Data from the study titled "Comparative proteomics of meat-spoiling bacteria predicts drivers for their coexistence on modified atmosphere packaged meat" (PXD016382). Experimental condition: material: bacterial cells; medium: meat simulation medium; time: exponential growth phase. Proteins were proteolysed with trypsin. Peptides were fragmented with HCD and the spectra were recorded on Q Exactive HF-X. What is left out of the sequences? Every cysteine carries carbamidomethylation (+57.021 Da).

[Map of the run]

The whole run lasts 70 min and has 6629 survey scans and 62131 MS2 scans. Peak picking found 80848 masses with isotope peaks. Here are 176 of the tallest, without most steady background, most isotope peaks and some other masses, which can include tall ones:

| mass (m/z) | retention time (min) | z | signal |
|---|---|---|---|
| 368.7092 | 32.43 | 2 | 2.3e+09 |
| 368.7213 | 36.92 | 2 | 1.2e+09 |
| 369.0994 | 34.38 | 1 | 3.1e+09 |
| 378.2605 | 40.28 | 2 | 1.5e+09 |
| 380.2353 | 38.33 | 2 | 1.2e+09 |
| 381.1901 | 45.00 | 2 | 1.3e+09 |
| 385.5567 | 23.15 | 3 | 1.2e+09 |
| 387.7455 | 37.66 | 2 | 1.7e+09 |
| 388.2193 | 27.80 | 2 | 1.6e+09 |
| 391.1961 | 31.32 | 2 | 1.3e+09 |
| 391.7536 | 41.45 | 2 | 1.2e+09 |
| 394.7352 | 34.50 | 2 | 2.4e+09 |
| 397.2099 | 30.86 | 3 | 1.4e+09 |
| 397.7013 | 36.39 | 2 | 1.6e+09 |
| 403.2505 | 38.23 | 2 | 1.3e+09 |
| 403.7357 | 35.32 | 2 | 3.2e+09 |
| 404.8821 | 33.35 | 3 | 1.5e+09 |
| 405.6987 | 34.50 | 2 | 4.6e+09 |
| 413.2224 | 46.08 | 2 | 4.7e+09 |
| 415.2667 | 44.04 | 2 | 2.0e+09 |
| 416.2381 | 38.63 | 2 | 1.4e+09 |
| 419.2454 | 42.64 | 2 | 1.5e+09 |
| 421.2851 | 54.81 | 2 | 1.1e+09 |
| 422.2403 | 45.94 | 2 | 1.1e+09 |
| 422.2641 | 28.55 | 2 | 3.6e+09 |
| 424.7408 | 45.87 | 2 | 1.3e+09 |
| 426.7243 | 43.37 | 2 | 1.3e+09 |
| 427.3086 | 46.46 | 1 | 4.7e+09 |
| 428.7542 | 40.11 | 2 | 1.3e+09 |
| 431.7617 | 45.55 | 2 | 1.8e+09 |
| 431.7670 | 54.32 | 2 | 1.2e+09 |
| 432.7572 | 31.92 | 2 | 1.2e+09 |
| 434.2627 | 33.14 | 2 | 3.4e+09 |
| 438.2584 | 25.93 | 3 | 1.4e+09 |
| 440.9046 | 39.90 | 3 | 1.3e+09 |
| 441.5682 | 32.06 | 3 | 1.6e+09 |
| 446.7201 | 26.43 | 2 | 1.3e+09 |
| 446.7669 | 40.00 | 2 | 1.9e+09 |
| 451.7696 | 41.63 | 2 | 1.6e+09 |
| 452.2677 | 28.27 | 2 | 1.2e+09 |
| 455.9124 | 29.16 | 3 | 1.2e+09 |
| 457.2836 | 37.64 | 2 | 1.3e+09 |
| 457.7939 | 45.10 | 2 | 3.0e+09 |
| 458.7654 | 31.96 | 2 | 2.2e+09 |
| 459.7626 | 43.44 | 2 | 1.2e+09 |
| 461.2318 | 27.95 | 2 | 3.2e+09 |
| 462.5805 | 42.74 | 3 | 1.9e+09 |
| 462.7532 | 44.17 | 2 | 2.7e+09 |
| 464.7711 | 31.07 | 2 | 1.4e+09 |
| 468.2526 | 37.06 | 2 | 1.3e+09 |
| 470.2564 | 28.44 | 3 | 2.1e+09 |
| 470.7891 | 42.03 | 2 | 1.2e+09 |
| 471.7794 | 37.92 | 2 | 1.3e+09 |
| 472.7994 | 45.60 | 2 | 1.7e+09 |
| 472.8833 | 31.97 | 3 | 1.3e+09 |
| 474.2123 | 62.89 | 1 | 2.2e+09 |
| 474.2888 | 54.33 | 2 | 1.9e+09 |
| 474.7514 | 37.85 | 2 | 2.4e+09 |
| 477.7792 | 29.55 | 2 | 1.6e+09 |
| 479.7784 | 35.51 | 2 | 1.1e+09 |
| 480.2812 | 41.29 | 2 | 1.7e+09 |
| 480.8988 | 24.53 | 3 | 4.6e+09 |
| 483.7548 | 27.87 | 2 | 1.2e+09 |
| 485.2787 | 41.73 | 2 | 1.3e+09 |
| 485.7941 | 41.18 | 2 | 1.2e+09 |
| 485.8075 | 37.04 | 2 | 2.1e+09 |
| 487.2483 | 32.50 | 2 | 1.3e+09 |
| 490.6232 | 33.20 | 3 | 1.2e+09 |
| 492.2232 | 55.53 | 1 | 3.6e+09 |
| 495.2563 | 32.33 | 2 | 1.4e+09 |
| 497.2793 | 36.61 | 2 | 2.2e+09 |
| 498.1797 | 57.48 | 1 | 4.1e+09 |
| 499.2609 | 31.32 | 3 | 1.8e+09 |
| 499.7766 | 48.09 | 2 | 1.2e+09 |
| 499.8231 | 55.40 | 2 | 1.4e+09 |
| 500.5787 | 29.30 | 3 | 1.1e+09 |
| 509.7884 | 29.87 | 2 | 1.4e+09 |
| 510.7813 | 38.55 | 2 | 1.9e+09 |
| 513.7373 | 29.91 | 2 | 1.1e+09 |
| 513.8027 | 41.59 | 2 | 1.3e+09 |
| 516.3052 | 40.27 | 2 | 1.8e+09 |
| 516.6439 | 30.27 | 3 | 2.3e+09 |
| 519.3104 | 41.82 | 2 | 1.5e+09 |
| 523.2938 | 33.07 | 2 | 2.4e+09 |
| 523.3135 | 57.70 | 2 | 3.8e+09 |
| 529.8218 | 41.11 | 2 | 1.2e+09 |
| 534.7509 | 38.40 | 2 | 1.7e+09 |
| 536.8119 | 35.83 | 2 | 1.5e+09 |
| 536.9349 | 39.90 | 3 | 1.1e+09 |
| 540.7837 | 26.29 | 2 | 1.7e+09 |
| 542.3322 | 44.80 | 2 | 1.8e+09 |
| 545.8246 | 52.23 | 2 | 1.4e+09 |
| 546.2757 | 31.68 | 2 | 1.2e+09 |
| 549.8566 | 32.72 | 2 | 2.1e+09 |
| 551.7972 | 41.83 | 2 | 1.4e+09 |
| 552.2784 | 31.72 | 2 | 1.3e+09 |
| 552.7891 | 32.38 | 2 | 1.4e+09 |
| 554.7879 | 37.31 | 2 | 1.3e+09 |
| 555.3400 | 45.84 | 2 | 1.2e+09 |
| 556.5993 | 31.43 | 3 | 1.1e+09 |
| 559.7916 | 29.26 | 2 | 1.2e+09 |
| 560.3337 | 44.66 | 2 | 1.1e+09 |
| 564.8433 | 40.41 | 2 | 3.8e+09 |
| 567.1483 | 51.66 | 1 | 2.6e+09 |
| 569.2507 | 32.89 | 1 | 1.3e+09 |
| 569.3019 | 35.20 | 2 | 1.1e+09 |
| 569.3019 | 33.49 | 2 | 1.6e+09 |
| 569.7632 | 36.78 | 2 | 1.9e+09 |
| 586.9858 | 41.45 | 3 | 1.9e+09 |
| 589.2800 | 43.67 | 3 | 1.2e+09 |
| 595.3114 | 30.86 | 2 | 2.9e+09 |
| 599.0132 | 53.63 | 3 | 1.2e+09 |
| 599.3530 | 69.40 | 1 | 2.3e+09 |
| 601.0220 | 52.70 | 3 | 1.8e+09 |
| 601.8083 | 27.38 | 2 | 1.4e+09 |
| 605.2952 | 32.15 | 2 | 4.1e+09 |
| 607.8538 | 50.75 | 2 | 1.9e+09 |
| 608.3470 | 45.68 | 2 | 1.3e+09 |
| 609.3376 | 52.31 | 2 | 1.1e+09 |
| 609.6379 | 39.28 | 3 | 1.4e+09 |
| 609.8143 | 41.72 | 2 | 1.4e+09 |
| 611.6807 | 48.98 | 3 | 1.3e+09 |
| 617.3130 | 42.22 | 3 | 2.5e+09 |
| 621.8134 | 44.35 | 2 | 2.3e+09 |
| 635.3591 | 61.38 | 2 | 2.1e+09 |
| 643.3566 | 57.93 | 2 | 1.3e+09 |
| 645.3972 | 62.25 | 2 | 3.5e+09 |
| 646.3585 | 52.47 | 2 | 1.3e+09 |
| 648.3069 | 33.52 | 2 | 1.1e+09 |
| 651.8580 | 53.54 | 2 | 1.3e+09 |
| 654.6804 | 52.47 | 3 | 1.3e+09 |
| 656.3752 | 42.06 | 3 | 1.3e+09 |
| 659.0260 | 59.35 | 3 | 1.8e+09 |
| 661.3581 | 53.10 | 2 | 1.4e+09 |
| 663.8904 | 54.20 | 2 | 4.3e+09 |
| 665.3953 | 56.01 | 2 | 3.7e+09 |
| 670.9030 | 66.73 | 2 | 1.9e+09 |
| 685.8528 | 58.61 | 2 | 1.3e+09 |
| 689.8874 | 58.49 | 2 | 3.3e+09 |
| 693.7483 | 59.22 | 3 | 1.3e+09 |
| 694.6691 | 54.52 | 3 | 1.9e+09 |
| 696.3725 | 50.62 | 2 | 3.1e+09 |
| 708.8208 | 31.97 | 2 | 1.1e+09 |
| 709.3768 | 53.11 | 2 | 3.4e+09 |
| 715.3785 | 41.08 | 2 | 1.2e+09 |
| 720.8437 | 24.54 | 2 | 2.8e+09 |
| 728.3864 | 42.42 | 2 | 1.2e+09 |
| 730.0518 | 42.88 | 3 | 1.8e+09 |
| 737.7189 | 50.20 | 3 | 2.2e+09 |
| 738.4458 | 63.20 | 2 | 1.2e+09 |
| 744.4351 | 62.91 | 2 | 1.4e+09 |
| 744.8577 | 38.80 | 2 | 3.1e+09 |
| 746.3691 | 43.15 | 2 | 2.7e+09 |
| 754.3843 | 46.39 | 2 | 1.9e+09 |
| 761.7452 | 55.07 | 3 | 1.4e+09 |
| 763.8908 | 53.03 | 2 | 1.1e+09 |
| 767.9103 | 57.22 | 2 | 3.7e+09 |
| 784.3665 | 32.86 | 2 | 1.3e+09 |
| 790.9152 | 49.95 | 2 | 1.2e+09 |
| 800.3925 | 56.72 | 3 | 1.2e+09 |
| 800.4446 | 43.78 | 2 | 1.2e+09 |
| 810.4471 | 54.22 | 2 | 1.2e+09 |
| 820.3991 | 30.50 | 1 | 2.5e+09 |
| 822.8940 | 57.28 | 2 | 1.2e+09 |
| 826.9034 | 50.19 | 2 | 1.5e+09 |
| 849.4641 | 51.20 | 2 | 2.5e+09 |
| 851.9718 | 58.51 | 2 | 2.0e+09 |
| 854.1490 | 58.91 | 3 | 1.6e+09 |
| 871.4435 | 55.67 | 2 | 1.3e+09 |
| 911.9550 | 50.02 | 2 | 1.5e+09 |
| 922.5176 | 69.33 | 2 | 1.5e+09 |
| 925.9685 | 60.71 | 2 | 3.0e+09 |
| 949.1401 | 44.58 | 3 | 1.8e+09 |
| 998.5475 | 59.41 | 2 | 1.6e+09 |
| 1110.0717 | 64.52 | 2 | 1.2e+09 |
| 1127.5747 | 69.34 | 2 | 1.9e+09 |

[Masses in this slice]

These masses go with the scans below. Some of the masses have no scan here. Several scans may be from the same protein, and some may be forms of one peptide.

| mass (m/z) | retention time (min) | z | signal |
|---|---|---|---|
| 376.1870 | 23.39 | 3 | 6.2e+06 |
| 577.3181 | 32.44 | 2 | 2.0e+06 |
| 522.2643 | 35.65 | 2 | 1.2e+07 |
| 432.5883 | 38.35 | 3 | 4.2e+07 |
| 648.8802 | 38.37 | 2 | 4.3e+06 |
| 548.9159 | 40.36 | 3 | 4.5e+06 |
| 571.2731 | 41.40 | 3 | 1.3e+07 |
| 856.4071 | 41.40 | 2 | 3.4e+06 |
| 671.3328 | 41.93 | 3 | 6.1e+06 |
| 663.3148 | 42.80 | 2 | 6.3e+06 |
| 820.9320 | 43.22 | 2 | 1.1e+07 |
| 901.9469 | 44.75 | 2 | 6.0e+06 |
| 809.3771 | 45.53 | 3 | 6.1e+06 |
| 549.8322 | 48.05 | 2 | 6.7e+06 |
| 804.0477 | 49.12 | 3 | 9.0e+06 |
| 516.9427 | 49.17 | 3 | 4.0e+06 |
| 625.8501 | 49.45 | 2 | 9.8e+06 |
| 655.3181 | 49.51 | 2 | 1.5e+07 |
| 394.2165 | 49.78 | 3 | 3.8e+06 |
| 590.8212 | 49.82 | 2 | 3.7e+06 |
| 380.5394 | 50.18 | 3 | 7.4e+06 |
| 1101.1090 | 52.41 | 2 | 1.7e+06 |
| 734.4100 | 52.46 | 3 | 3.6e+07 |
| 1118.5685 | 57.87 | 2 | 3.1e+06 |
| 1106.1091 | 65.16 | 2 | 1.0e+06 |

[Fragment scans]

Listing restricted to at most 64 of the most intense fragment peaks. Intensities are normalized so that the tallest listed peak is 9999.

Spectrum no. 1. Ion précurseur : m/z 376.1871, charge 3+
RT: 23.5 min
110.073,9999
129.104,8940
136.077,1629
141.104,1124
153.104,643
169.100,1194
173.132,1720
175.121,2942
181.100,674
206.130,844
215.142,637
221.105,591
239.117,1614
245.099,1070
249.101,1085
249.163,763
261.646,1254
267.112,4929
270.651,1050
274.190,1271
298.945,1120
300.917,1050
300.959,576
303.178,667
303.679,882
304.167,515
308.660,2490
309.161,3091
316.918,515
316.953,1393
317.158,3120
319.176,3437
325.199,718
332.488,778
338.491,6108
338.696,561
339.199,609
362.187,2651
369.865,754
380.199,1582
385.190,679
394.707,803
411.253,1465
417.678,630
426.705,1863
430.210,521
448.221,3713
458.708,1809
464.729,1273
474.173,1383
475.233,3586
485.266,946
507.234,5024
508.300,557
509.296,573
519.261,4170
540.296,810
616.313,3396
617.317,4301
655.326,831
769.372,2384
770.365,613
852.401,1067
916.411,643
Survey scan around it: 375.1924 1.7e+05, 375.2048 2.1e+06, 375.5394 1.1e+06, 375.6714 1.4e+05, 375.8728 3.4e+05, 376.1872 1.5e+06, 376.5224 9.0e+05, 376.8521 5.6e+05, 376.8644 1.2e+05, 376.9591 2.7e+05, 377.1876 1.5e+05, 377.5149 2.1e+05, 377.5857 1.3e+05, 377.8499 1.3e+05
Top hit: IPM(+15.99)NDEHVR
Assignment confidence: very high
Peak assignments:
- 110.073: immonium H
- 175.121: y1
- 206.130: y3(2+)
- 261.646: y4-18(2+)
- 270.651: y4(2+)
- 274.190: y2
- 338.491: y8(3+)
- 385.190: y6(2+)
- 411.253: y3
- 426.705: y7-64(2+)
- 458.708: y7(2+)
- 474.173: internal PM(+15.99)ND
- 475.233: y8-64(2+)
- 507.234: y8(2+)
- 540.296: y4
- 655.326: y5
- 769.372: y6
- 916.411: y7

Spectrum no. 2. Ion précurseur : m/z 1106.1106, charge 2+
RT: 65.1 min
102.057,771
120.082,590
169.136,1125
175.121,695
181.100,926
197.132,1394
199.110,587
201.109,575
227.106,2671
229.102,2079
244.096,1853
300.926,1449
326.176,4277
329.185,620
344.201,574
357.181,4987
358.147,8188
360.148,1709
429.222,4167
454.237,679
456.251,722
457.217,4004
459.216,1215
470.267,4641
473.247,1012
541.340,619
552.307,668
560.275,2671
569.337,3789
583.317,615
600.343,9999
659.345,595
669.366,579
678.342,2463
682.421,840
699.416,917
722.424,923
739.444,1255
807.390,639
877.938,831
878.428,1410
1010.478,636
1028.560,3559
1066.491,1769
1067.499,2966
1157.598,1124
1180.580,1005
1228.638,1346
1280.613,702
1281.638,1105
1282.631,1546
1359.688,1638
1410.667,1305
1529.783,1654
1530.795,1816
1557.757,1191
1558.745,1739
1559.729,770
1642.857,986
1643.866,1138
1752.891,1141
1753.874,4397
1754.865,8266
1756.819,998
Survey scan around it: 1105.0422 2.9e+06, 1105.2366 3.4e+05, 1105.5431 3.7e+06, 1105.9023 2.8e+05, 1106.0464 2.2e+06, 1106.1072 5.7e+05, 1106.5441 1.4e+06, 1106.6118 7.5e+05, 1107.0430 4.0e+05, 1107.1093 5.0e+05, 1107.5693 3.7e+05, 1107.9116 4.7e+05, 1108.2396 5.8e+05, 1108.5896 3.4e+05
Top hit: NELLVIGIMAEPTMVPLNEK
Assignment confidence: very high
Peak assignments:
- 102.057: immonium E
- 244.096: b2
- 329.185: a3
- 357.181: b3
- 429.222: internal PTMV
- 454.237: internal PLNE
- 470.267: b4
- 541.340: a5
- 552.307: b5-17
- 569.337: b5
- 583.317: y5-17
- 600.343: y5
- 682.421: b6
- 699.416: y6
- 722.424: b7-17
- 739.444: b7
- 1028.560: y9
- 1157.598: y10
- 1228.638: y11
- 1359.688: y12
- 1529.783: y14
- 1530.795: y14 M+1

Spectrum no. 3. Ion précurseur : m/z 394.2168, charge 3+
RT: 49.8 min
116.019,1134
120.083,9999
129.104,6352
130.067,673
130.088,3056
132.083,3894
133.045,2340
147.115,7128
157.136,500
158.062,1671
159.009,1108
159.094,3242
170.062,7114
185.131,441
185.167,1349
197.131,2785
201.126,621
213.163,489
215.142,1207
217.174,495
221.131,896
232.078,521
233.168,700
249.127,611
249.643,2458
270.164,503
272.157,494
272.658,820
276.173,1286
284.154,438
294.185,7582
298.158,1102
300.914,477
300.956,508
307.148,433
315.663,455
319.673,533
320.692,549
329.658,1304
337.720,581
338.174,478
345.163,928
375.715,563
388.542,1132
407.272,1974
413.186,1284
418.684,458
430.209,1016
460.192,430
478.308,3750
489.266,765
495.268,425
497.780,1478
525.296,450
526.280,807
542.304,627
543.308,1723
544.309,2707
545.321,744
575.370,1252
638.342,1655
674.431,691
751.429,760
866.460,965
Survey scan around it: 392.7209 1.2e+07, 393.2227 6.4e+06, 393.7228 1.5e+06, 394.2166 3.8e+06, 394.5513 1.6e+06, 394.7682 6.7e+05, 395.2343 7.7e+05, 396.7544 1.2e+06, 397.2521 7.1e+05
Top hit: WKDICAIFK
Assignment confidence: very high
Peak assignments:
- 120.083: immonium F
- 129.104: y1-18
- 130.088: y1-17
- 133.045: immonium C(cam)
- 147.115: y1
- 157.136: internal AI-28
- 159.094: immonium W
- 185.131: internal AI
- 232.078: internal CA
- 272.157: b4(2+)
- 276.173: y2-18
- 294.185: y2
- 298.158: b2-17
- 319.673: y5(2+)
- 345.163: internal ICA
- 388.542: precursor-17(3+)
- 407.272: y3
- 413.186: b3-17
- 430.209: b3
- 460.192: internal DICA
- 478.308: y4
- 489.266: y8-17(2+)
- 497.780: y8(2+)
- 526.280: b4-17
- 638.342: y5
- 751.429: y6
- 866.460: y7

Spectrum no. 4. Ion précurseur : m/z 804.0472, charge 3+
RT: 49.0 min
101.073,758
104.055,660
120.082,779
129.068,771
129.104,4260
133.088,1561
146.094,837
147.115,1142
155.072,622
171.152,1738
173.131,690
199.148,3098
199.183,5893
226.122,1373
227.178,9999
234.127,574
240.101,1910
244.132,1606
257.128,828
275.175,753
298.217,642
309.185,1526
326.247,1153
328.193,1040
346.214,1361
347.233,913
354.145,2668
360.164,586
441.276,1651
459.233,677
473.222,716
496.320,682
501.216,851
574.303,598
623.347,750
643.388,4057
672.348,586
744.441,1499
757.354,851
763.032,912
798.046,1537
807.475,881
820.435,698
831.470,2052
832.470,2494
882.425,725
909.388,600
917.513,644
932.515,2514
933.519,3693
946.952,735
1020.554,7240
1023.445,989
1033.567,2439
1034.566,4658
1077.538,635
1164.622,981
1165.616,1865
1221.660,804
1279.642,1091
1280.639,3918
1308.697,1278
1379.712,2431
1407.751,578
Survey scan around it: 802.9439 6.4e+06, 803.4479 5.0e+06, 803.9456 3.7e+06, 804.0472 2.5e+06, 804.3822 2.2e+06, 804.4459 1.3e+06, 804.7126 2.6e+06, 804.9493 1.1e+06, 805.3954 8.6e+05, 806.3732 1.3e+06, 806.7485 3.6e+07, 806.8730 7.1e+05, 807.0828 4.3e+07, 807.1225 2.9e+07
Top hit: QQNFENMELTHNYGEIDKLS
Assignment confidence: low
Peak assignments:
- 101.073: a1
- 104.055: immonium M
- 120.082: immonium F
- 240.101: b2-17
- 257.128: b2
- 347.233: y3
- 354.145: b3-17
- 501.216: b4-17
- 798.046: precursor-18(3+)
- 882.425: y15(2+)
- 909.388: b15-18(2+)
- 946.952: y16(2+)
- 1023.445: b17-18(2+)

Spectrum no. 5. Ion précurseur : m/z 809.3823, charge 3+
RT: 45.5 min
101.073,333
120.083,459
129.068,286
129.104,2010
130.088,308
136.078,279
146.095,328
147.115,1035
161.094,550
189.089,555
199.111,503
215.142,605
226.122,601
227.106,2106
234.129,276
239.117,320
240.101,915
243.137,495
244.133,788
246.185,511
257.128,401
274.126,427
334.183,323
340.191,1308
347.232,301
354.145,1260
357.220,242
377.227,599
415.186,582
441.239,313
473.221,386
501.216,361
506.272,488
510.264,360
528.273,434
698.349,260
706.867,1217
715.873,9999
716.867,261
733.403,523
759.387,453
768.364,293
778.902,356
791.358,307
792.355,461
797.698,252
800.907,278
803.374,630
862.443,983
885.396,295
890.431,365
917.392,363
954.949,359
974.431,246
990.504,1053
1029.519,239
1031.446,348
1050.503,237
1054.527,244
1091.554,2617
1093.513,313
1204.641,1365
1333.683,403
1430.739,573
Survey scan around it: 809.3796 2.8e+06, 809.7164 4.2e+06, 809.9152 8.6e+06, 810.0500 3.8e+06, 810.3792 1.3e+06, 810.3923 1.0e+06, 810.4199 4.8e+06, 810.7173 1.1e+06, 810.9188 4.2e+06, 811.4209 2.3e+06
Top hit: QQNFENM(+15.99)ELTHNYGEIDKLS
Assignment confidence: low
Peak assignments:
- 101.073: a1
- 120.083: immonium F
- 136.078: immonium Y
- 239.117: b2-18
- 240.101: b2-17
- 257.128: b2
- 347.232: y3
- 354.145: b3-17
- 501.216: b4-17
- 803.374: precursor-18(3+)
- 890.431: y15(2+)
- 917.392: b15-18(2+)
- 954.949: y16(2+)
- 974.431: b16-17(2+)
- 1031.446: b17-18(2+)

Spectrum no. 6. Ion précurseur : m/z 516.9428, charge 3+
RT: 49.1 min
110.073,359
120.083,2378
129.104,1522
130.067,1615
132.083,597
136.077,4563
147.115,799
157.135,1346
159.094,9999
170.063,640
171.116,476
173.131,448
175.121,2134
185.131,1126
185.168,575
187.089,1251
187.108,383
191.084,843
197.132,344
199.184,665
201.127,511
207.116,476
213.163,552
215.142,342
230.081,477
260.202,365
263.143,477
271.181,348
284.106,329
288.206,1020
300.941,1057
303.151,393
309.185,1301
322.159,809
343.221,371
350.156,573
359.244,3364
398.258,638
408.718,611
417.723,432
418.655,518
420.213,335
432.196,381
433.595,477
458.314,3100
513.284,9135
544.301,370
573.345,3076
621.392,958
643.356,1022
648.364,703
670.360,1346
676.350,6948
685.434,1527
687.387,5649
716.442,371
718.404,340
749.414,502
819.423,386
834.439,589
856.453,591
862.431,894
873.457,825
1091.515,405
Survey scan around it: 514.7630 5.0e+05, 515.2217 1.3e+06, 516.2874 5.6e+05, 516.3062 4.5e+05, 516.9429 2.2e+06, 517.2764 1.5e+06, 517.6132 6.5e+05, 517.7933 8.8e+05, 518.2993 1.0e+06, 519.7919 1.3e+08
Top hit: RAGLDYWNDVAIR
Assignment confidence: very high
Peak assignments:
- 136.077: immonium Y
- 157.135: internal AI-28
- 159.094: immonium W
- 171.116: internal GL
- 175.121: y1
- 185.131: internal AI
- 230.081: internal ND
- 271.181: y2-17
- 288.206: y2
- 322.159: internal YW-28
- 350.156: internal YW
- 359.244: y3
- 398.258: b4
- 458.314: y4
- 513.284: b5
- 573.345: y5
- 670.360: y6-17
- 676.350: b6
- 687.387: y6
- 834.439: a7
- 862.431: b7

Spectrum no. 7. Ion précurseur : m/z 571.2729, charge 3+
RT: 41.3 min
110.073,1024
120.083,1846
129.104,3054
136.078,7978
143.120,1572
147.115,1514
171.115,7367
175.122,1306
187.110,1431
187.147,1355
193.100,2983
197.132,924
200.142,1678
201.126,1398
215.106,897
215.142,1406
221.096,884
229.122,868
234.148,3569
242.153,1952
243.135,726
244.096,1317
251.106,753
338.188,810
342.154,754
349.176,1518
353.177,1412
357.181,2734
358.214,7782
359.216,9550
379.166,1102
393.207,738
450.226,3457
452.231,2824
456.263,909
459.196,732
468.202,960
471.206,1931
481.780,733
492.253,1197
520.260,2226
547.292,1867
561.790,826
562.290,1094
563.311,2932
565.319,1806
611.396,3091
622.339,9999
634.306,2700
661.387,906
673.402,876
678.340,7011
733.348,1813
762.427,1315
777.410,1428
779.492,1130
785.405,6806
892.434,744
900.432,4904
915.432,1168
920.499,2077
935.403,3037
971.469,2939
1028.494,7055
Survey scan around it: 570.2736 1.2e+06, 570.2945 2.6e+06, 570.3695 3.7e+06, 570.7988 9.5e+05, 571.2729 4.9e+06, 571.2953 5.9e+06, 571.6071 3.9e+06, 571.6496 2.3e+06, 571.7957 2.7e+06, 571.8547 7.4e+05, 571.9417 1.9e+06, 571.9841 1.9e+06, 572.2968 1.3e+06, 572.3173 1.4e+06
Top hit: FGHEVYSDVDLTDSK
Assignment confidence: very high
Peak assignments:
- 110.073: immonium H
- 120.083: immonium F
- 129.104: y1-18
- 136.078: immonium Y
- 147.115: y1
- 234.148: y2
- 349.176: y3
- 450.226: y4
- 459.196: b8-18(2+)
- 468.202: b8(2+)
- 471.206: b4
- 563.311: y5
- 678.340: y6
- 777.410: y7
- 892.434: y8
- 935.403: b8
Probable second peptide in the scan: LGADYGINYR (2+), giving b2 171.115, y1 175.122, b3 242.153, y2 338.188, b4 357.181, y3 452.231, y4 565.319, y5 622.339, y6 785.405, y7 900.432, y8 971.469, y9 1028.494

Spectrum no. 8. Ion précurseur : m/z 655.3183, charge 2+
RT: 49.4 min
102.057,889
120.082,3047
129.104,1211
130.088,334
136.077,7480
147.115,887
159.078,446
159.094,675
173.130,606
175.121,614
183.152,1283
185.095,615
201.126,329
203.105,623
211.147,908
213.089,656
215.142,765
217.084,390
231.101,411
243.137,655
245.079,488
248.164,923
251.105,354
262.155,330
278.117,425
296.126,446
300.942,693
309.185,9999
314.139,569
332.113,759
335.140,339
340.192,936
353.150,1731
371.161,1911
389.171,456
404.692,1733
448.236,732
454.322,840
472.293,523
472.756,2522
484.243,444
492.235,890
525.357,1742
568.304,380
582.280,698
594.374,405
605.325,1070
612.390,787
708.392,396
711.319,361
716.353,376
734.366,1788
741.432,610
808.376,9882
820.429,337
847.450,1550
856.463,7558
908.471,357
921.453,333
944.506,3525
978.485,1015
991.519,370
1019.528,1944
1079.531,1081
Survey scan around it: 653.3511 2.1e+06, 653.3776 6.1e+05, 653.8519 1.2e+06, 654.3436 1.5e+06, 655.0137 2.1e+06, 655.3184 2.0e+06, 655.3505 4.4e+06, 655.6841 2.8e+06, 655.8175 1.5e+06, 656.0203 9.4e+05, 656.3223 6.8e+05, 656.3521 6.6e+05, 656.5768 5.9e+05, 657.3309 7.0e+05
Top hit: ETTGLPEEFMR
Assignment confidence: very high
Peak assignments:
- 102.057: a1
- 120.082: immonium F
- 175.121: y1
- 203.105: a2
- 213.089: b2-18
- 231.101: b2
- 314.139: b3-18
- 340.192: internal LPE
- 371.161: b4-18
- 389.171: b4
- 404.692: y6(2+)
- 484.243: b5-18
- 582.280: y4
- 711.319: y5
- 808.376: y6
- 921.453: y7
- 978.485: y8
- 1079.531: y9
Probable second peptide in the scan: RALLASEDYPLEIDETK (3+), giving y1 147.115, y2 248.164, b4 454.322, y4 492.235, b5 525.357, y5 605.325, b6 612.390, y6 734.366, b7 741.432, y7 847.450, b8 856.463, y8 944.506, b9 1019.528

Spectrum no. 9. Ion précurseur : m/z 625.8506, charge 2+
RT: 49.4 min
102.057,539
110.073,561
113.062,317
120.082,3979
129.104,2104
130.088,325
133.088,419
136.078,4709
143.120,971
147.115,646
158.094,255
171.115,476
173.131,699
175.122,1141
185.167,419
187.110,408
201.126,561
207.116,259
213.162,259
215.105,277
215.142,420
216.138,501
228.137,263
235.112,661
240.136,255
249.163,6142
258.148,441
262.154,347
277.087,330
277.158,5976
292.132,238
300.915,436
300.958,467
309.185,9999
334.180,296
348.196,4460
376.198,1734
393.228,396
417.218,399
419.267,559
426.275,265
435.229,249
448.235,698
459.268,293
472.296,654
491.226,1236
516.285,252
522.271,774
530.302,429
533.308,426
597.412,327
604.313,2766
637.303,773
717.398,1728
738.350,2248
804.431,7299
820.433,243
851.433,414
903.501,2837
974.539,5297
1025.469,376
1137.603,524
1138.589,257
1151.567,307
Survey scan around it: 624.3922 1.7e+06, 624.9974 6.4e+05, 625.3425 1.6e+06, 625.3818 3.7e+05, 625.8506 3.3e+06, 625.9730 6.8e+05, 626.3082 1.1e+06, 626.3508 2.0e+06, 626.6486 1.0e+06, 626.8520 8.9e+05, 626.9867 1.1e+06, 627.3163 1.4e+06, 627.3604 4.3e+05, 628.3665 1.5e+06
Top hit: LYAVSIIDSNR
Assignment confidence: very high
Peak assignments:
- 136.078: immonium Y
- 143.120: internal AV-28
- 158.094: y1-17
- 171.115: internal AV
- 173.131: internal SI-28
- 175.122: y1
- 187.110: internal VS
- 201.126: internal SI
- 207.116: internal YA-28
- 235.112: internal YA
- 240.136: internal AVS-18
- 249.163: a2
- 258.148: internal AVS
- 277.158: b2
- 334.180: internal YAV
- 348.196: b3
- 376.198: y3
- 491.226: y4
- 516.285: b5-18
- 604.313: y5
- 717.398: y6
- 804.431: y7
- 903.501: y8
- 974.539: y9
- 1137.603: y10

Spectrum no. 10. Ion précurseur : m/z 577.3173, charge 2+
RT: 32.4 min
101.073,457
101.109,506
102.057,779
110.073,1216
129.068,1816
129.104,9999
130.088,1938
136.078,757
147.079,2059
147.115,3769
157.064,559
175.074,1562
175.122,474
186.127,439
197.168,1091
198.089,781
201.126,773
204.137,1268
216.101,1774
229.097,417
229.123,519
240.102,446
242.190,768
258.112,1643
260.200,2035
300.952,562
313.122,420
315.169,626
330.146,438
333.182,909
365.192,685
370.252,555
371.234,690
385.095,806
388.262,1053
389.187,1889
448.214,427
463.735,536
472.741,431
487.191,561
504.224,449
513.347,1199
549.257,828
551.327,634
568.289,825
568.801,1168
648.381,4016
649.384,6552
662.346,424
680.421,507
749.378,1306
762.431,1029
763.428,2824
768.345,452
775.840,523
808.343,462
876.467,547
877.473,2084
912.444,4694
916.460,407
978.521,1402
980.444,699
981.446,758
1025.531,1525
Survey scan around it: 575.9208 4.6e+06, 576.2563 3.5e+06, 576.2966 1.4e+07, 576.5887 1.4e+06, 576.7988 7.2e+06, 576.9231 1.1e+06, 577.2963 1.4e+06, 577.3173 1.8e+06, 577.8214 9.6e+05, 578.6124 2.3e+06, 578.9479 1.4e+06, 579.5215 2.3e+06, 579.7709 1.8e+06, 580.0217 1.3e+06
Top hit: KIYSITDEGK
Assignment confidence: very high
Peak assignments:
- 101.109: a1
- 102.057: immonium E
- 129.104: y1-18
- 130.088: y1-17
- 136.078: immonium Y
- 147.115: y1
- 186.127: y2-18
- 204.137: y2
- 242.190: b2
- 315.169: y3-18
- 333.182: y3
- 448.214: y8-17(2+)
- 549.257: y5
- 568.801: precursor-17(2+)
- 662.346: y6
- 749.378: y7
- 912.444: y8
- 1025.531: y9
Probable second peptide in the scan: SSTNNPYQIK (2+), giving b2 175.074, y2 260.200, y3 388.262, y4 551.327, y5 648.381, y6 762.431, y7 876.467

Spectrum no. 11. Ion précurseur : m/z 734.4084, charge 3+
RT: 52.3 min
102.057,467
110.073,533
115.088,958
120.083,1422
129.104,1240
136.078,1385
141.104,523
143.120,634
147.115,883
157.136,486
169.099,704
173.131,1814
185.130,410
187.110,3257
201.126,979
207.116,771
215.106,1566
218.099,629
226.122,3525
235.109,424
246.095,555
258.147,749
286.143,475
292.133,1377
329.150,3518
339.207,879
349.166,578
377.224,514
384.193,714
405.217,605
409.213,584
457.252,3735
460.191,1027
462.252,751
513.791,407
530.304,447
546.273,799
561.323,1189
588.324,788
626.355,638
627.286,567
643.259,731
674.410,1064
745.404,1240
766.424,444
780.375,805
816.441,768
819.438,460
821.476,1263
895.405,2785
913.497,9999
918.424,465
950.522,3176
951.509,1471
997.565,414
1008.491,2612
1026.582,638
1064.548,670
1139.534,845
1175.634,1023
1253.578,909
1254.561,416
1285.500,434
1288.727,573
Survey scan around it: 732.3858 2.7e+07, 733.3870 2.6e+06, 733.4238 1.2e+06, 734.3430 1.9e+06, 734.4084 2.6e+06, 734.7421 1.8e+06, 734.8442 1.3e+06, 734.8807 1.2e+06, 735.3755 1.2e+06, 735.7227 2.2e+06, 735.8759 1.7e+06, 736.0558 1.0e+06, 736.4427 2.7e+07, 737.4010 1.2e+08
Top hit: PNHIVLFEPQIPANTGNIAR
Assignment confidence: very high
Peak assignments:
- 102.057: immonium E
- 110.073: immonium H
- 120.083: immonium F
- 339.207: internal PQI
- 349.166: b3
- 384.193: internal PANT
- 457.252: y9(2+)
- 462.252: b4
- 513.791: y10(2+)
- 561.323: b5
- 588.324: b10(2+)
- 626.355: y12(2+)
- 674.410: b6
- 745.404: y7
- 816.441: y8
- 821.476: b7
- 913.497: y9
- 950.522: b8
- 1026.582: y10
- 1175.634: b10
- 1288.727: b11
Probable second peptide in the scan: DVNMIDSFHFDK (2+), giving y1 147.115, b2 215.106, b3 329.150, y3 409.213, b4 460.191, y4 546.273, y6 780.375, y7 895.405, y8 1008.491, y9 1139.534, y10 1253.578

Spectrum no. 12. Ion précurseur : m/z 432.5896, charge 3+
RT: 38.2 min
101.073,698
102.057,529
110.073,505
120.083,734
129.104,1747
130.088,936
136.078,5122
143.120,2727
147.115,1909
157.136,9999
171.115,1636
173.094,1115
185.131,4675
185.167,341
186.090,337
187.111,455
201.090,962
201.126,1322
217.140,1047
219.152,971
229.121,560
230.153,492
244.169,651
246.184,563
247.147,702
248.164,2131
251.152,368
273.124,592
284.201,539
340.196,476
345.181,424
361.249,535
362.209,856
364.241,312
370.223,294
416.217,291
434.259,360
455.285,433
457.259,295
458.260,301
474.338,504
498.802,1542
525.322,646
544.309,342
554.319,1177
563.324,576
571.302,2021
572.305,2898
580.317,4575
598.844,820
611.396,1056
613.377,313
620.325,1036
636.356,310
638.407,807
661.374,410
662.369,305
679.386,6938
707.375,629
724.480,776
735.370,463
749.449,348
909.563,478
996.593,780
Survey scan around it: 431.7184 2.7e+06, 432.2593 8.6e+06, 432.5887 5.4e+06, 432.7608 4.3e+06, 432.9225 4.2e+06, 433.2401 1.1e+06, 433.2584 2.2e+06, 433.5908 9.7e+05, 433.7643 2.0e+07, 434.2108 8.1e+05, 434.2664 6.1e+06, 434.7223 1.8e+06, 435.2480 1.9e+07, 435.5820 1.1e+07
Top hit: VAESGQLHLITK
Assignment confidence: very high
Peak assignments:
- 101.073: immonium Q
- 102.057: immonium E
- 110.073: immonium H
- 129.104: y1-18
- 130.088: y1-17
- 143.120: a2
- 147.115: y1
- 171.115: b2
- 230.153: y2-18
- 248.164: y2
- 273.124: internal SGQ
- 361.249: y3
- 364.241: internal LHL
- 455.285: y8(2+)
- 474.338: y4
- 498.802: y9(2+)
- 554.319: y10-18(2+)
- 563.324: y10(2+)
- 598.844: y11(2+)
- 611.396: y5
- 724.480: y6
- 909.563: y8
- 996.593: y9

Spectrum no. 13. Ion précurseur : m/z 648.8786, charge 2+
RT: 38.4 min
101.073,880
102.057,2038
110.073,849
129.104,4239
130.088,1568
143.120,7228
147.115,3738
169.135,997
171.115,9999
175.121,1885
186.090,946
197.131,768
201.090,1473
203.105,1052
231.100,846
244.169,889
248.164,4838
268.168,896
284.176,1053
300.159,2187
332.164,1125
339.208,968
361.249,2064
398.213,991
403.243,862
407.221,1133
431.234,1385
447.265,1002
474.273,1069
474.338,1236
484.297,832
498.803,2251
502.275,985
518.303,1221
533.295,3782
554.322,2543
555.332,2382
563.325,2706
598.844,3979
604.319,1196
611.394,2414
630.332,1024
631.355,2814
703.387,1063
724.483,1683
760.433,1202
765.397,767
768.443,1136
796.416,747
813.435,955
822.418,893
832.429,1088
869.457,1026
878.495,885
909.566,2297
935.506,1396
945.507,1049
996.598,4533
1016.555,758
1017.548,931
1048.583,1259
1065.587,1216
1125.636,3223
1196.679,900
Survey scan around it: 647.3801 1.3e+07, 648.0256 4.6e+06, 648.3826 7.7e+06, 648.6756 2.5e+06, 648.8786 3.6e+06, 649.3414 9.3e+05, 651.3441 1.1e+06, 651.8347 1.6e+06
Top hit: VAESGQLHLITK isolated at M+1
Assignment confidence: very high
Peak assignments:
- 101.073: immonium Q
- 102.057: immonium E
- 110.073: immonium H
- 129.104: y1-18
- 130.088: y1-17
- 143.120: a2
- 147.115: y1
- 171.115: b2
- 186.090: internal GQ
- 201.090: internal AE
- 248.164: y2
- 300.159: b3
- 361.249: y3
- 474.338: y4
- 498.803: y9(2+)
- 554.322: y10-18(2+)
- 563.325: y10(2+)
- 598.844: y11(2+)
- 611.394: y5
- 724.483: y6
- 822.418: b8
- 909.566: y8
- 935.506: b9
- 996.598: y9
- 1048.583: b10
- 1125.636: y10
- 1196.679: y11

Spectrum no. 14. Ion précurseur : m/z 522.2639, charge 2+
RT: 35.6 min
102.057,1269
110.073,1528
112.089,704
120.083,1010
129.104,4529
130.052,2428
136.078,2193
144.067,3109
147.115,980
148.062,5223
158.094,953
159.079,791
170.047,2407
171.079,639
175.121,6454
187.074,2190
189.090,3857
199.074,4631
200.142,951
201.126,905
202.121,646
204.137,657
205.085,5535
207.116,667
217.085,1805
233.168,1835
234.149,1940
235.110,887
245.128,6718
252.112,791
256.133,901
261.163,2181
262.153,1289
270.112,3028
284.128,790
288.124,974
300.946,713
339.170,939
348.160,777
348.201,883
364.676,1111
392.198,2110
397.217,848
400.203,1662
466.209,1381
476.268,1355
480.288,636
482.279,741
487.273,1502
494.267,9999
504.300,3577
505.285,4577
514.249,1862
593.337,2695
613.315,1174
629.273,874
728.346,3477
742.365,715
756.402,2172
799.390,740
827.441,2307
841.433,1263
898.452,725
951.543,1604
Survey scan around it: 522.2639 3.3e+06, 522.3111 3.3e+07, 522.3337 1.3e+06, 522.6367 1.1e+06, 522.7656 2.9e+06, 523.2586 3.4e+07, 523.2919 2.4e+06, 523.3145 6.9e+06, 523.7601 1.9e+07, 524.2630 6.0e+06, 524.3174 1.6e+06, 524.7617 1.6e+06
Top hit: DTAYVPYSK
Assignment confidence: very high
Peak assignments:
- 129.104: y1-18
- 136.078: immonium Y
- 147.115: y1
- 189.090: a2
- 199.074: b2-18
- 217.085: b2
- 234.149: y2
- 270.112: b3-18
- 288.124: b3
- 348.160: internal PYS
- 397.217: y3
- 494.267: y4
- 593.337: y5
- 756.402: y6
- 827.441: y7
Probable second peptide in the scan: VYHNVDLGE (2+), giving y1 148.062, y2 205.085, b3 400.203, b4 514.249, b5 613.315, b6 728.346, b7 841.433, b8 898.452

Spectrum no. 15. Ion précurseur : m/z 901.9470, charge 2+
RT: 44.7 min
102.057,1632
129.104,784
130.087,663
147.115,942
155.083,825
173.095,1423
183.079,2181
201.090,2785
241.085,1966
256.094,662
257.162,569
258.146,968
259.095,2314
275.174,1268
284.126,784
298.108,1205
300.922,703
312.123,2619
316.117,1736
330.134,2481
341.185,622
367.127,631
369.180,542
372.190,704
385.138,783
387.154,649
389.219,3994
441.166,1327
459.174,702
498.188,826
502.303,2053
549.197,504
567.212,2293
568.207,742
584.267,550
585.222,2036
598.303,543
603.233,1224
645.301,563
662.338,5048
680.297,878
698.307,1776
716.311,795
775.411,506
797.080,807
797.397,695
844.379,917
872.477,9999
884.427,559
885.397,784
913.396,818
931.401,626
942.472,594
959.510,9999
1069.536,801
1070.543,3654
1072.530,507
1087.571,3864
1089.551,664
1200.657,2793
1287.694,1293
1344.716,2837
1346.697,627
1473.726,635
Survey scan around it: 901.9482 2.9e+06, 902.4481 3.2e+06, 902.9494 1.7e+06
Top hit: EAEEGSLQSPICLNQK
Assignment confidence: very high
Peak assignments:
- 102.057: a1
- 129.104: y1-18
- 130.087: y1-17
- 147.115: y1
- 173.095: a2
- 183.079: b2-18
- 201.090: b2
- 241.085: internal EE-18
- 257.162: y2-18
- 258.146: y2-17
- 259.095: internal EE
- 275.174: y2
- 298.108: internal EEG-18
- 312.123: b3-18
- 316.117: internal EEG
- 330.134: b3
- 372.190: y3-17
- 387.154: internal AEEG
- 389.219: y3
- 441.166: b4-18
- 459.174: b4
- 498.188: b5-18
- 502.303: y4
- 585.222: b6-18
- 603.233: b6
- 662.338: y5
- 698.307: b7-18
- 844.379: b8
- 872.477: y7
- 913.396: b9-18
- 959.510: y8
- 1070.543: y9-17
- 1087.571: y9
- 1200.657: y10
- 1287.694: y11
- 1344.716: y12

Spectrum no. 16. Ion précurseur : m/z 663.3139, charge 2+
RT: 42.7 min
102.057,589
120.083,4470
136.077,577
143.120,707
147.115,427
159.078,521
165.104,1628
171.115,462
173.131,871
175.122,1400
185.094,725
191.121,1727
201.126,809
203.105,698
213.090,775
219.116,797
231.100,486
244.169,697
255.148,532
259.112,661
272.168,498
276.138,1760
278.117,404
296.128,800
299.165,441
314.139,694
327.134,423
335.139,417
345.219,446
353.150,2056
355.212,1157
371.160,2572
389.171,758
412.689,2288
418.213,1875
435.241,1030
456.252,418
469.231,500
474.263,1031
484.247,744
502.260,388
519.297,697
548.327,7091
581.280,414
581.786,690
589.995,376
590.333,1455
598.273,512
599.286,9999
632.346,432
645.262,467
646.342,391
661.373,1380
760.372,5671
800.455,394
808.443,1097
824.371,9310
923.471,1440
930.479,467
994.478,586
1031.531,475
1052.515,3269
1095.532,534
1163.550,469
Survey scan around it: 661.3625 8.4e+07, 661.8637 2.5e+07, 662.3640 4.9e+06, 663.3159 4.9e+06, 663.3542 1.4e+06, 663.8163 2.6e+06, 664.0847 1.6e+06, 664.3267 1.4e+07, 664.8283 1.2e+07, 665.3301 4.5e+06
Against scan 8, this peptide measures about 15.99 Da heavier. The peaks in common include scan 8's b2, b4 and y1. Moved by the same mass, divided by the ion's charge: that scan's y4 to 598.273, y6 to 824.371, y6(2+) to 412.689, y8 to 994.478, y9 to 1095.532.
Top hit: ETTGLPEEFM(+15.99)R
Assignment confidence: very high
Peak assignments:
- 102.057: a1
- 120.083: immonium F
- 175.122: y1
- 203.105: a2
- 213.090: b2-18
- 231.100: b2
- 314.139: b3-18
- 371.160: b4-18
- 389.171: b4
- 412.689: y6(2+)
- 469.231: y3
- 474.263: a5
- 484.247: b5-18
- 502.260: b5
- 598.273: y4
- 760.372: y6-64
- 824.371: y6
- 930.479: y8-64
- 994.478: y8
- 1031.531: y9-64
- 1095.532: y9

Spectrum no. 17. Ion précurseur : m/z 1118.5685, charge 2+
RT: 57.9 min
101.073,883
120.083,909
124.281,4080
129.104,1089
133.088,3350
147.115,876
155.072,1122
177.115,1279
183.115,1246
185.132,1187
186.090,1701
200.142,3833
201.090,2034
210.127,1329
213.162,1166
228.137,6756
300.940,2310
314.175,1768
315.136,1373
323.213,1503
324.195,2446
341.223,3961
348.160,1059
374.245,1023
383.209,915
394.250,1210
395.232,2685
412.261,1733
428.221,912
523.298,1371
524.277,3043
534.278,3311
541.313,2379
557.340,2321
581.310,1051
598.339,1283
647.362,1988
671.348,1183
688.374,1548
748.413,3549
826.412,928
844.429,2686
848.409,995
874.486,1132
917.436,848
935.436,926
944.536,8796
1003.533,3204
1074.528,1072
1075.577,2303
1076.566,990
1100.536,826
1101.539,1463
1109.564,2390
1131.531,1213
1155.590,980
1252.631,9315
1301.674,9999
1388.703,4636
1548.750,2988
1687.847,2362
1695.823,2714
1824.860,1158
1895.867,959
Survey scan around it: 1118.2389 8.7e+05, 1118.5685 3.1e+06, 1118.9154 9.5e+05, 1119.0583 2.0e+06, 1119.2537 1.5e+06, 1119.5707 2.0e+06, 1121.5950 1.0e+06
Top hit: QVIAEFCSPEMPVTLCNLK
Assignment confidence: high
Peak assignments:
- 101.073: a1
- 120.083: immonium F
- 129.104: y1-18
- 147.115: y1
- 185.132: internal IA
- 200.142: a2
- 201.090: internal AE
- 210.127: b2-18
- 213.162: internal VI
- 228.137: b2
- 314.175: internal IAE
- 323.213: b3-18
- 324.195: b3-17
- 341.223: b3
- 348.160: internal AEF
- 374.245: y3
- 394.250: b4-18
- 395.232: b4-17
- 412.261: b4
- 523.298: b5-18
- 524.277: b5-17
- 534.278: y4
- 647.362: y5
- 671.348: b6-17
- 688.374: b6
- 748.413: y6
- 848.409: b7
- 917.436: b8-18
- 935.436: b8
- 944.536: y8
- 1075.577: y9
- 1109.564: precursor-18(2+)
- 1301.674: y11
- 1388.703: y12
- 1548.750: y13
- 1695.823: y14
- 1824.860: y15

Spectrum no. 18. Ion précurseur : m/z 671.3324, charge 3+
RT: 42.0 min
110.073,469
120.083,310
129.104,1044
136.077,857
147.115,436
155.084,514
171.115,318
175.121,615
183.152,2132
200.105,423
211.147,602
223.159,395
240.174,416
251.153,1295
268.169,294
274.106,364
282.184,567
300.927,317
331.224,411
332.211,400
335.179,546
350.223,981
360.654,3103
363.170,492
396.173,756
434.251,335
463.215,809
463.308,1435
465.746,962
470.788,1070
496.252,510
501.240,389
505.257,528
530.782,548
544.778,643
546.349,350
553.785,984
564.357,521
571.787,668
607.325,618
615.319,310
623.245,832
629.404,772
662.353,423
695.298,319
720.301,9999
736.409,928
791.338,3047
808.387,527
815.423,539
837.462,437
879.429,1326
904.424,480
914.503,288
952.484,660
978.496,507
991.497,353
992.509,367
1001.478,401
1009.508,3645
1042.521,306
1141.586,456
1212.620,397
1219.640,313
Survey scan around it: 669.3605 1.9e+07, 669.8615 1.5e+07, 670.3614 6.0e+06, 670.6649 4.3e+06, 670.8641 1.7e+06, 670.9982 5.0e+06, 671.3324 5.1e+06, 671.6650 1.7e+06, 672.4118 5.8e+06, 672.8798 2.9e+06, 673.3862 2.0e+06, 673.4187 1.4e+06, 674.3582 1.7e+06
Top hit: HLVITGDTDGPIAPCGACR isolated at M+2
Assignment confidence: very high
Peak assignments:
- 110.073: immonium H
- 155.084: internal GP
- 175.121: y1
- 183.152: internal PI-28
- 211.147: internal PI
- 223.159: a2
- 251.153: b2
- 268.169: internal GPI
- 274.106: internal TGD
- 282.184: internal PIA
- 332.211: b3-18
- 350.223: b3
- 360.654: y6(2+)
- 396.173: y7(2+)
- 463.215: y4
- 463.308: b4
- 496.252: b10-18(2+)
- 501.240: y9(2+)
- 505.257: b10(2+)
- 544.778: b11-18(2+)
- 546.349: b5-18
- 553.785: b11(2+)
- 564.357: b5
- 623.245: y5
- 720.301: y6
- 736.409: b7
- 791.338: y7
- 837.462: b8
- 904.424: y8
- 952.484: b9
- 991.497: b10-18
- 992.509: b10-18 M+1
- 1001.478: y9
- 1009.508: b10
- 1219.640: b12

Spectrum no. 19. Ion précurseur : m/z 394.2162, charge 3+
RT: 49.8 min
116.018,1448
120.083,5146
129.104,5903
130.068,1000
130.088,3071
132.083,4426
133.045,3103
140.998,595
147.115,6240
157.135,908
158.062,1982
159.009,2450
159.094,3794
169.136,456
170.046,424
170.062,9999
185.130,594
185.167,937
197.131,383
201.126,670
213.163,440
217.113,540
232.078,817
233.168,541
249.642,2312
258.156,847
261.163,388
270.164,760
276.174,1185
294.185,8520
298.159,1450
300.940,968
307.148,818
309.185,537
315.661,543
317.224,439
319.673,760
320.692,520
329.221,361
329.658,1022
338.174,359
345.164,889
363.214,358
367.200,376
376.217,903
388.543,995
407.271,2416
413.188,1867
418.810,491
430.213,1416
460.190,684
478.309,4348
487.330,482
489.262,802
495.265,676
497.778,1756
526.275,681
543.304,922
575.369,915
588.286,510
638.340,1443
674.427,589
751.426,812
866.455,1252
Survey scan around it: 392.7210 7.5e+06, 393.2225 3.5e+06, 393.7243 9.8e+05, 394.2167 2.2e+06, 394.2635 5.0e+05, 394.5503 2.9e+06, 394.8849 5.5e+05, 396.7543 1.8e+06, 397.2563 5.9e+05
Same precursor as scan 3 and at about the same time. The peaks in common include that scan's y2, y3, y4, y5, y5(2+), y6, y7 and y8(2+).
Top hit: WKDICAIFK
Assignment confidence: very high
Peak assignments:
- 120.083: immonium F
- 129.104: y1-18
- 130.088: y1-17
- 133.045: immonium C(cam)
- 147.115: y1
- 157.135: internal AI-28
- 159.094: immonium W
- 185.130: internal AI
- 232.078: internal CA
- 233.168: internal IF-28
- 261.163: internal IF
- 276.174: y2-18
- 294.185: y2
- 298.159: b2-17
- 319.673: y5(2+)
- 345.164: internal ICA
- 376.217: y6(2+)
- 388.543: precursor-17(3+)
- 407.271: y3
- 413.188: b3-17
- 430.213: b3
- 460.190: internal DICA
- 478.309: y4
- 489.262: y8-17(2+)
- 497.778: y8(2+)
- 526.275: b4-17
- 543.304: b4
- 638.340: y5
- 751.426: y6
- 866.455: y7

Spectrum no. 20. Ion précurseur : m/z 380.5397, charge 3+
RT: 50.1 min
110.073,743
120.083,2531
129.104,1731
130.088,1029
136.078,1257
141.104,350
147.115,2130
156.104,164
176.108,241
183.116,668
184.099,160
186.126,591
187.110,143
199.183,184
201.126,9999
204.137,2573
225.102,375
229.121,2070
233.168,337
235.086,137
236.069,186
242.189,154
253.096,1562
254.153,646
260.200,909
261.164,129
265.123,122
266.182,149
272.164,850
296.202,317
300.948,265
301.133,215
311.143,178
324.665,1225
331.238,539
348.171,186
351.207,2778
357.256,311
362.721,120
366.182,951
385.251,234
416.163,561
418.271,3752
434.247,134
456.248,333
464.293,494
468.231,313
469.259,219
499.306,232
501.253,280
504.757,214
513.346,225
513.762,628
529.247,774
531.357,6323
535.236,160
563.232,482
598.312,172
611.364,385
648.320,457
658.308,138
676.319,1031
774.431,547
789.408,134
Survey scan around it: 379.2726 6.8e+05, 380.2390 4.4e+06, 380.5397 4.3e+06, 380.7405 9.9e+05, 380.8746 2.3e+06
Top hit: LDHYFIFGK
Assignment confidence: very high
Peak assignments:
- 110.073: immonium H
- 120.083: immonium F
- 129.104: y1-18
- 130.088: y1-17
- 136.078: immonium Y
- 147.115: y1
- 176.108: y3(2+)
- 186.126: y2-18
- 187.110: y2-17
- 201.126: a2
- 204.137: y2
- 225.102: internal DH-28
- 229.121: b2
- 233.168: internal FI-28
- 253.096: internal DH
- 261.164: internal FI
- 301.133: internal HY
- 311.143: internal YF
- 348.171: b3-18
- 351.207: y3
- 366.182: b3
- 416.163: internal DHY
- 456.248: y7(2+)
- 464.293: y4
- 501.253: a4
- 504.757: y8-18(2+)
- 513.762: y8(2+)
- 529.247: b4
- 563.232: internal DHYF
- 611.364: y5
- 648.320: a5
- 658.308: b5-18
- 676.319: b5
- 774.431: y6
- 789.408: b6

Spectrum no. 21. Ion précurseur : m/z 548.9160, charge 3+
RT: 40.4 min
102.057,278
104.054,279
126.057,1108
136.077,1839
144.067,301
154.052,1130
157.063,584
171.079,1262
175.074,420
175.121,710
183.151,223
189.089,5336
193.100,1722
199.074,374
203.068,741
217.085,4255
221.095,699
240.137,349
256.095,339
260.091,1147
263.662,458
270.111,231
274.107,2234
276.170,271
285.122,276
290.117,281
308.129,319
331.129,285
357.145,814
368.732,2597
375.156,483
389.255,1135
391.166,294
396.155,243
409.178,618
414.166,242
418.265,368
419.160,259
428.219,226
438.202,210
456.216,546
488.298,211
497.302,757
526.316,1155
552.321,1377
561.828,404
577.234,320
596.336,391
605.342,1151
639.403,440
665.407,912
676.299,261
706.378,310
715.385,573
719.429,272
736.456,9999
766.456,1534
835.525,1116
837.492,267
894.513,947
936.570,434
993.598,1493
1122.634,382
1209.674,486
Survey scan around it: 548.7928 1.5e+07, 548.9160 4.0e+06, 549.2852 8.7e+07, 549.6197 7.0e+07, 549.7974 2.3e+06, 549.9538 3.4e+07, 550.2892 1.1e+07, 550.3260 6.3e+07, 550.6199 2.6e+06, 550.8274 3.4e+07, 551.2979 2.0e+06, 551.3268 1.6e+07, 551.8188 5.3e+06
Top hit: MDWYYQGDRGPEK
Assignment confidence: low
Peak assignments:
- 102.057: immonium E
- 104.054: immonium M
- 136.077: immonium Y

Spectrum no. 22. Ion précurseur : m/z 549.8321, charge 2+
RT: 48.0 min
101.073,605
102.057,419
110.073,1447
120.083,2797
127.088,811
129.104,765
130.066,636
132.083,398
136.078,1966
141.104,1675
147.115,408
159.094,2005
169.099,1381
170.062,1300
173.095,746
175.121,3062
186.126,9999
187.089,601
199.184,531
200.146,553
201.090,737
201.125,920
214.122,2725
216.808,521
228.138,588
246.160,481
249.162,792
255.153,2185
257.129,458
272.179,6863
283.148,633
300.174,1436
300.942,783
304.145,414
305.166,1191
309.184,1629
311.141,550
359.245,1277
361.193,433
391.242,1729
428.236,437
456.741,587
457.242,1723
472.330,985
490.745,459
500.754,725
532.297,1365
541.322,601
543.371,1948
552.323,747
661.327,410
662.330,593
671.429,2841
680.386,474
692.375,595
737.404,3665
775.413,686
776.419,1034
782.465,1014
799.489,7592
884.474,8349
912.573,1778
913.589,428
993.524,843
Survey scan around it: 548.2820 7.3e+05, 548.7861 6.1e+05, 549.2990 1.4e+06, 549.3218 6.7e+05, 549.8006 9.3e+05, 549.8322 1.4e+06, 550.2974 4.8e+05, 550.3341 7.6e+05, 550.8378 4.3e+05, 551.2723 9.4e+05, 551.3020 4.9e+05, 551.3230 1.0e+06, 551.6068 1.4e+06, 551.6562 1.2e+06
Top hit: WIQQAILAR
Assignment confidence: very high
Peak assignments:
- 101.073: immonium Q
- 159.094: immonium W
- 175.121: y1
- 246.160: y2
- 272.179: a2
- 300.174: b2
- 359.245: y3
- 428.236: b3
- 472.330: y4
- 541.322: precursor-17(2+)
- 543.371: y5
- 671.429: y6
- 782.465: y7-17
- 799.489: y7
- 912.573: y8
Probable second peptide in the scan: NVFGQYLTR (2+), giving b2 214.122, b3 361.193, y4 552.323, y5 680.386, y6 737.404, y7 884.474

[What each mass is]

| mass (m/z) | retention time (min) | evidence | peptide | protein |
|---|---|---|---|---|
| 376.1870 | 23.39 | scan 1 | IPM(+15.99)NDEHVR | trmL |
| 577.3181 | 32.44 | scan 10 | KIYSITDEGK | PadR family transcriptional regulator (A0AAW9JYK1) |
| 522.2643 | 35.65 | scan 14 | DTAYVPYSK | Cytidine deaminase (A0AAW9JTE7) |
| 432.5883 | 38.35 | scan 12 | VAESGQLHLITK | trmL |
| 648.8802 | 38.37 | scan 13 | VAESGQLHLITK isolated at M+1 | trmL |
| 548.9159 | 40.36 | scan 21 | MDWYYQGDRGPEK (uncertain) | carbonic anhydrase (A0AAW9JMT6), if the peptide is right |
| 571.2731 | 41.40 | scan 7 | FGHEVYSDVDLTDSK | trmL |
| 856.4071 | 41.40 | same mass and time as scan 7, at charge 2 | FGHEVYSDVDLTDSK | trmL |
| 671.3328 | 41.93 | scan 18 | HLVITGDTDGPIAPCGACR isolated at M+2 | Cytidine deaminase (A0AAW9JTE7) |
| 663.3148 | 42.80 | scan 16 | ETTGLPEEFM(+15.99)R | trmL |
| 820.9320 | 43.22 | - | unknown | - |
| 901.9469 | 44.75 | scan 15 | EAEEGSLQSPICLNQK | carbonic anhydrase (A0AAW9JMT6) |
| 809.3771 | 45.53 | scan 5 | QQNFENM(+15.99)ELTHNYGEIDKLS (uncertain) | trmL, if the peptide is right |
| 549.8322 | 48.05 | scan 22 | WIQQAILAR | Cytidine deaminase (A0AAW9JTE7) |
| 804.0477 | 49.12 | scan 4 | QQNFENMELTHNYGEIDKLS (uncertain) | trmL, if the peptide is right |
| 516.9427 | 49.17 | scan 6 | RAGLDYWNDVAIR | trmL |
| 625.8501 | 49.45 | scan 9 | LYAVSIIDSNR | PadR family transcriptional regulator (A0AAW9JYK1) |
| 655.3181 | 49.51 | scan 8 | ETTGLPEEFMR | trmL |
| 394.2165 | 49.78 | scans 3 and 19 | WKDICAIFK | carbonic anhydrase (A0AAW9JMT6) |
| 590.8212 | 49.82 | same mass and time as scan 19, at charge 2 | WKDICAIFK | carbonic anhydrase (A0AAW9JMT6) |
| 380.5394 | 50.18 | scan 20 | LDHYFIFGK | trmL |
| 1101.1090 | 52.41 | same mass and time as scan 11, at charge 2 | PNHIVLFEPQIPANTGNIAR | trmL |
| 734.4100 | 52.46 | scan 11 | PNHIVLFEPQIPANTGNIAR | trmL |
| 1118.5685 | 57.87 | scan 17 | QVIAEFCSPEMPVTLCNLK | Cytidine deaminase (A0AAW9JTE7) |
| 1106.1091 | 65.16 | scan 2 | NELLVIGIMAEPTMVPLNEK | carbonic anhydrase (A0AAW9JMT6) |

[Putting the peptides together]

- Scans 1, 6, 7, 8, 11, 12, 13, 16 and 20: 7 peptides of Putative tRNA (cytidine(34)-2'-O)-methyltransferase (trmL, A0AAW9JU28). These scans cover residues 2-21, 47-59, 70-116 and 125-133 of its 170 residues. Scans 4 and 5 may belong here too.
- Scans 2, 3, 15 and 19: 3 peptides of carbonic anhydrase (RAK27_04490, A0AAW9JMT6). These scans cover residues 14-38 and 120-139 of its 231 residues. Scan 21 may belong here too.
- Scans 9 and 10: 2 peptides of PadR family transcriptional regulator (RAK27_01880, A0AAW9JYK1). These scans cover residues 62-71 and 95-105 of its 180 residues.
- Scans 14, 17, 18 and 22: 4 peptides of Cytidine deaminase (RAK27_09350, A0AAW9JTE7). These scans cover residues 9-26 and 75-112 of its 133 residues.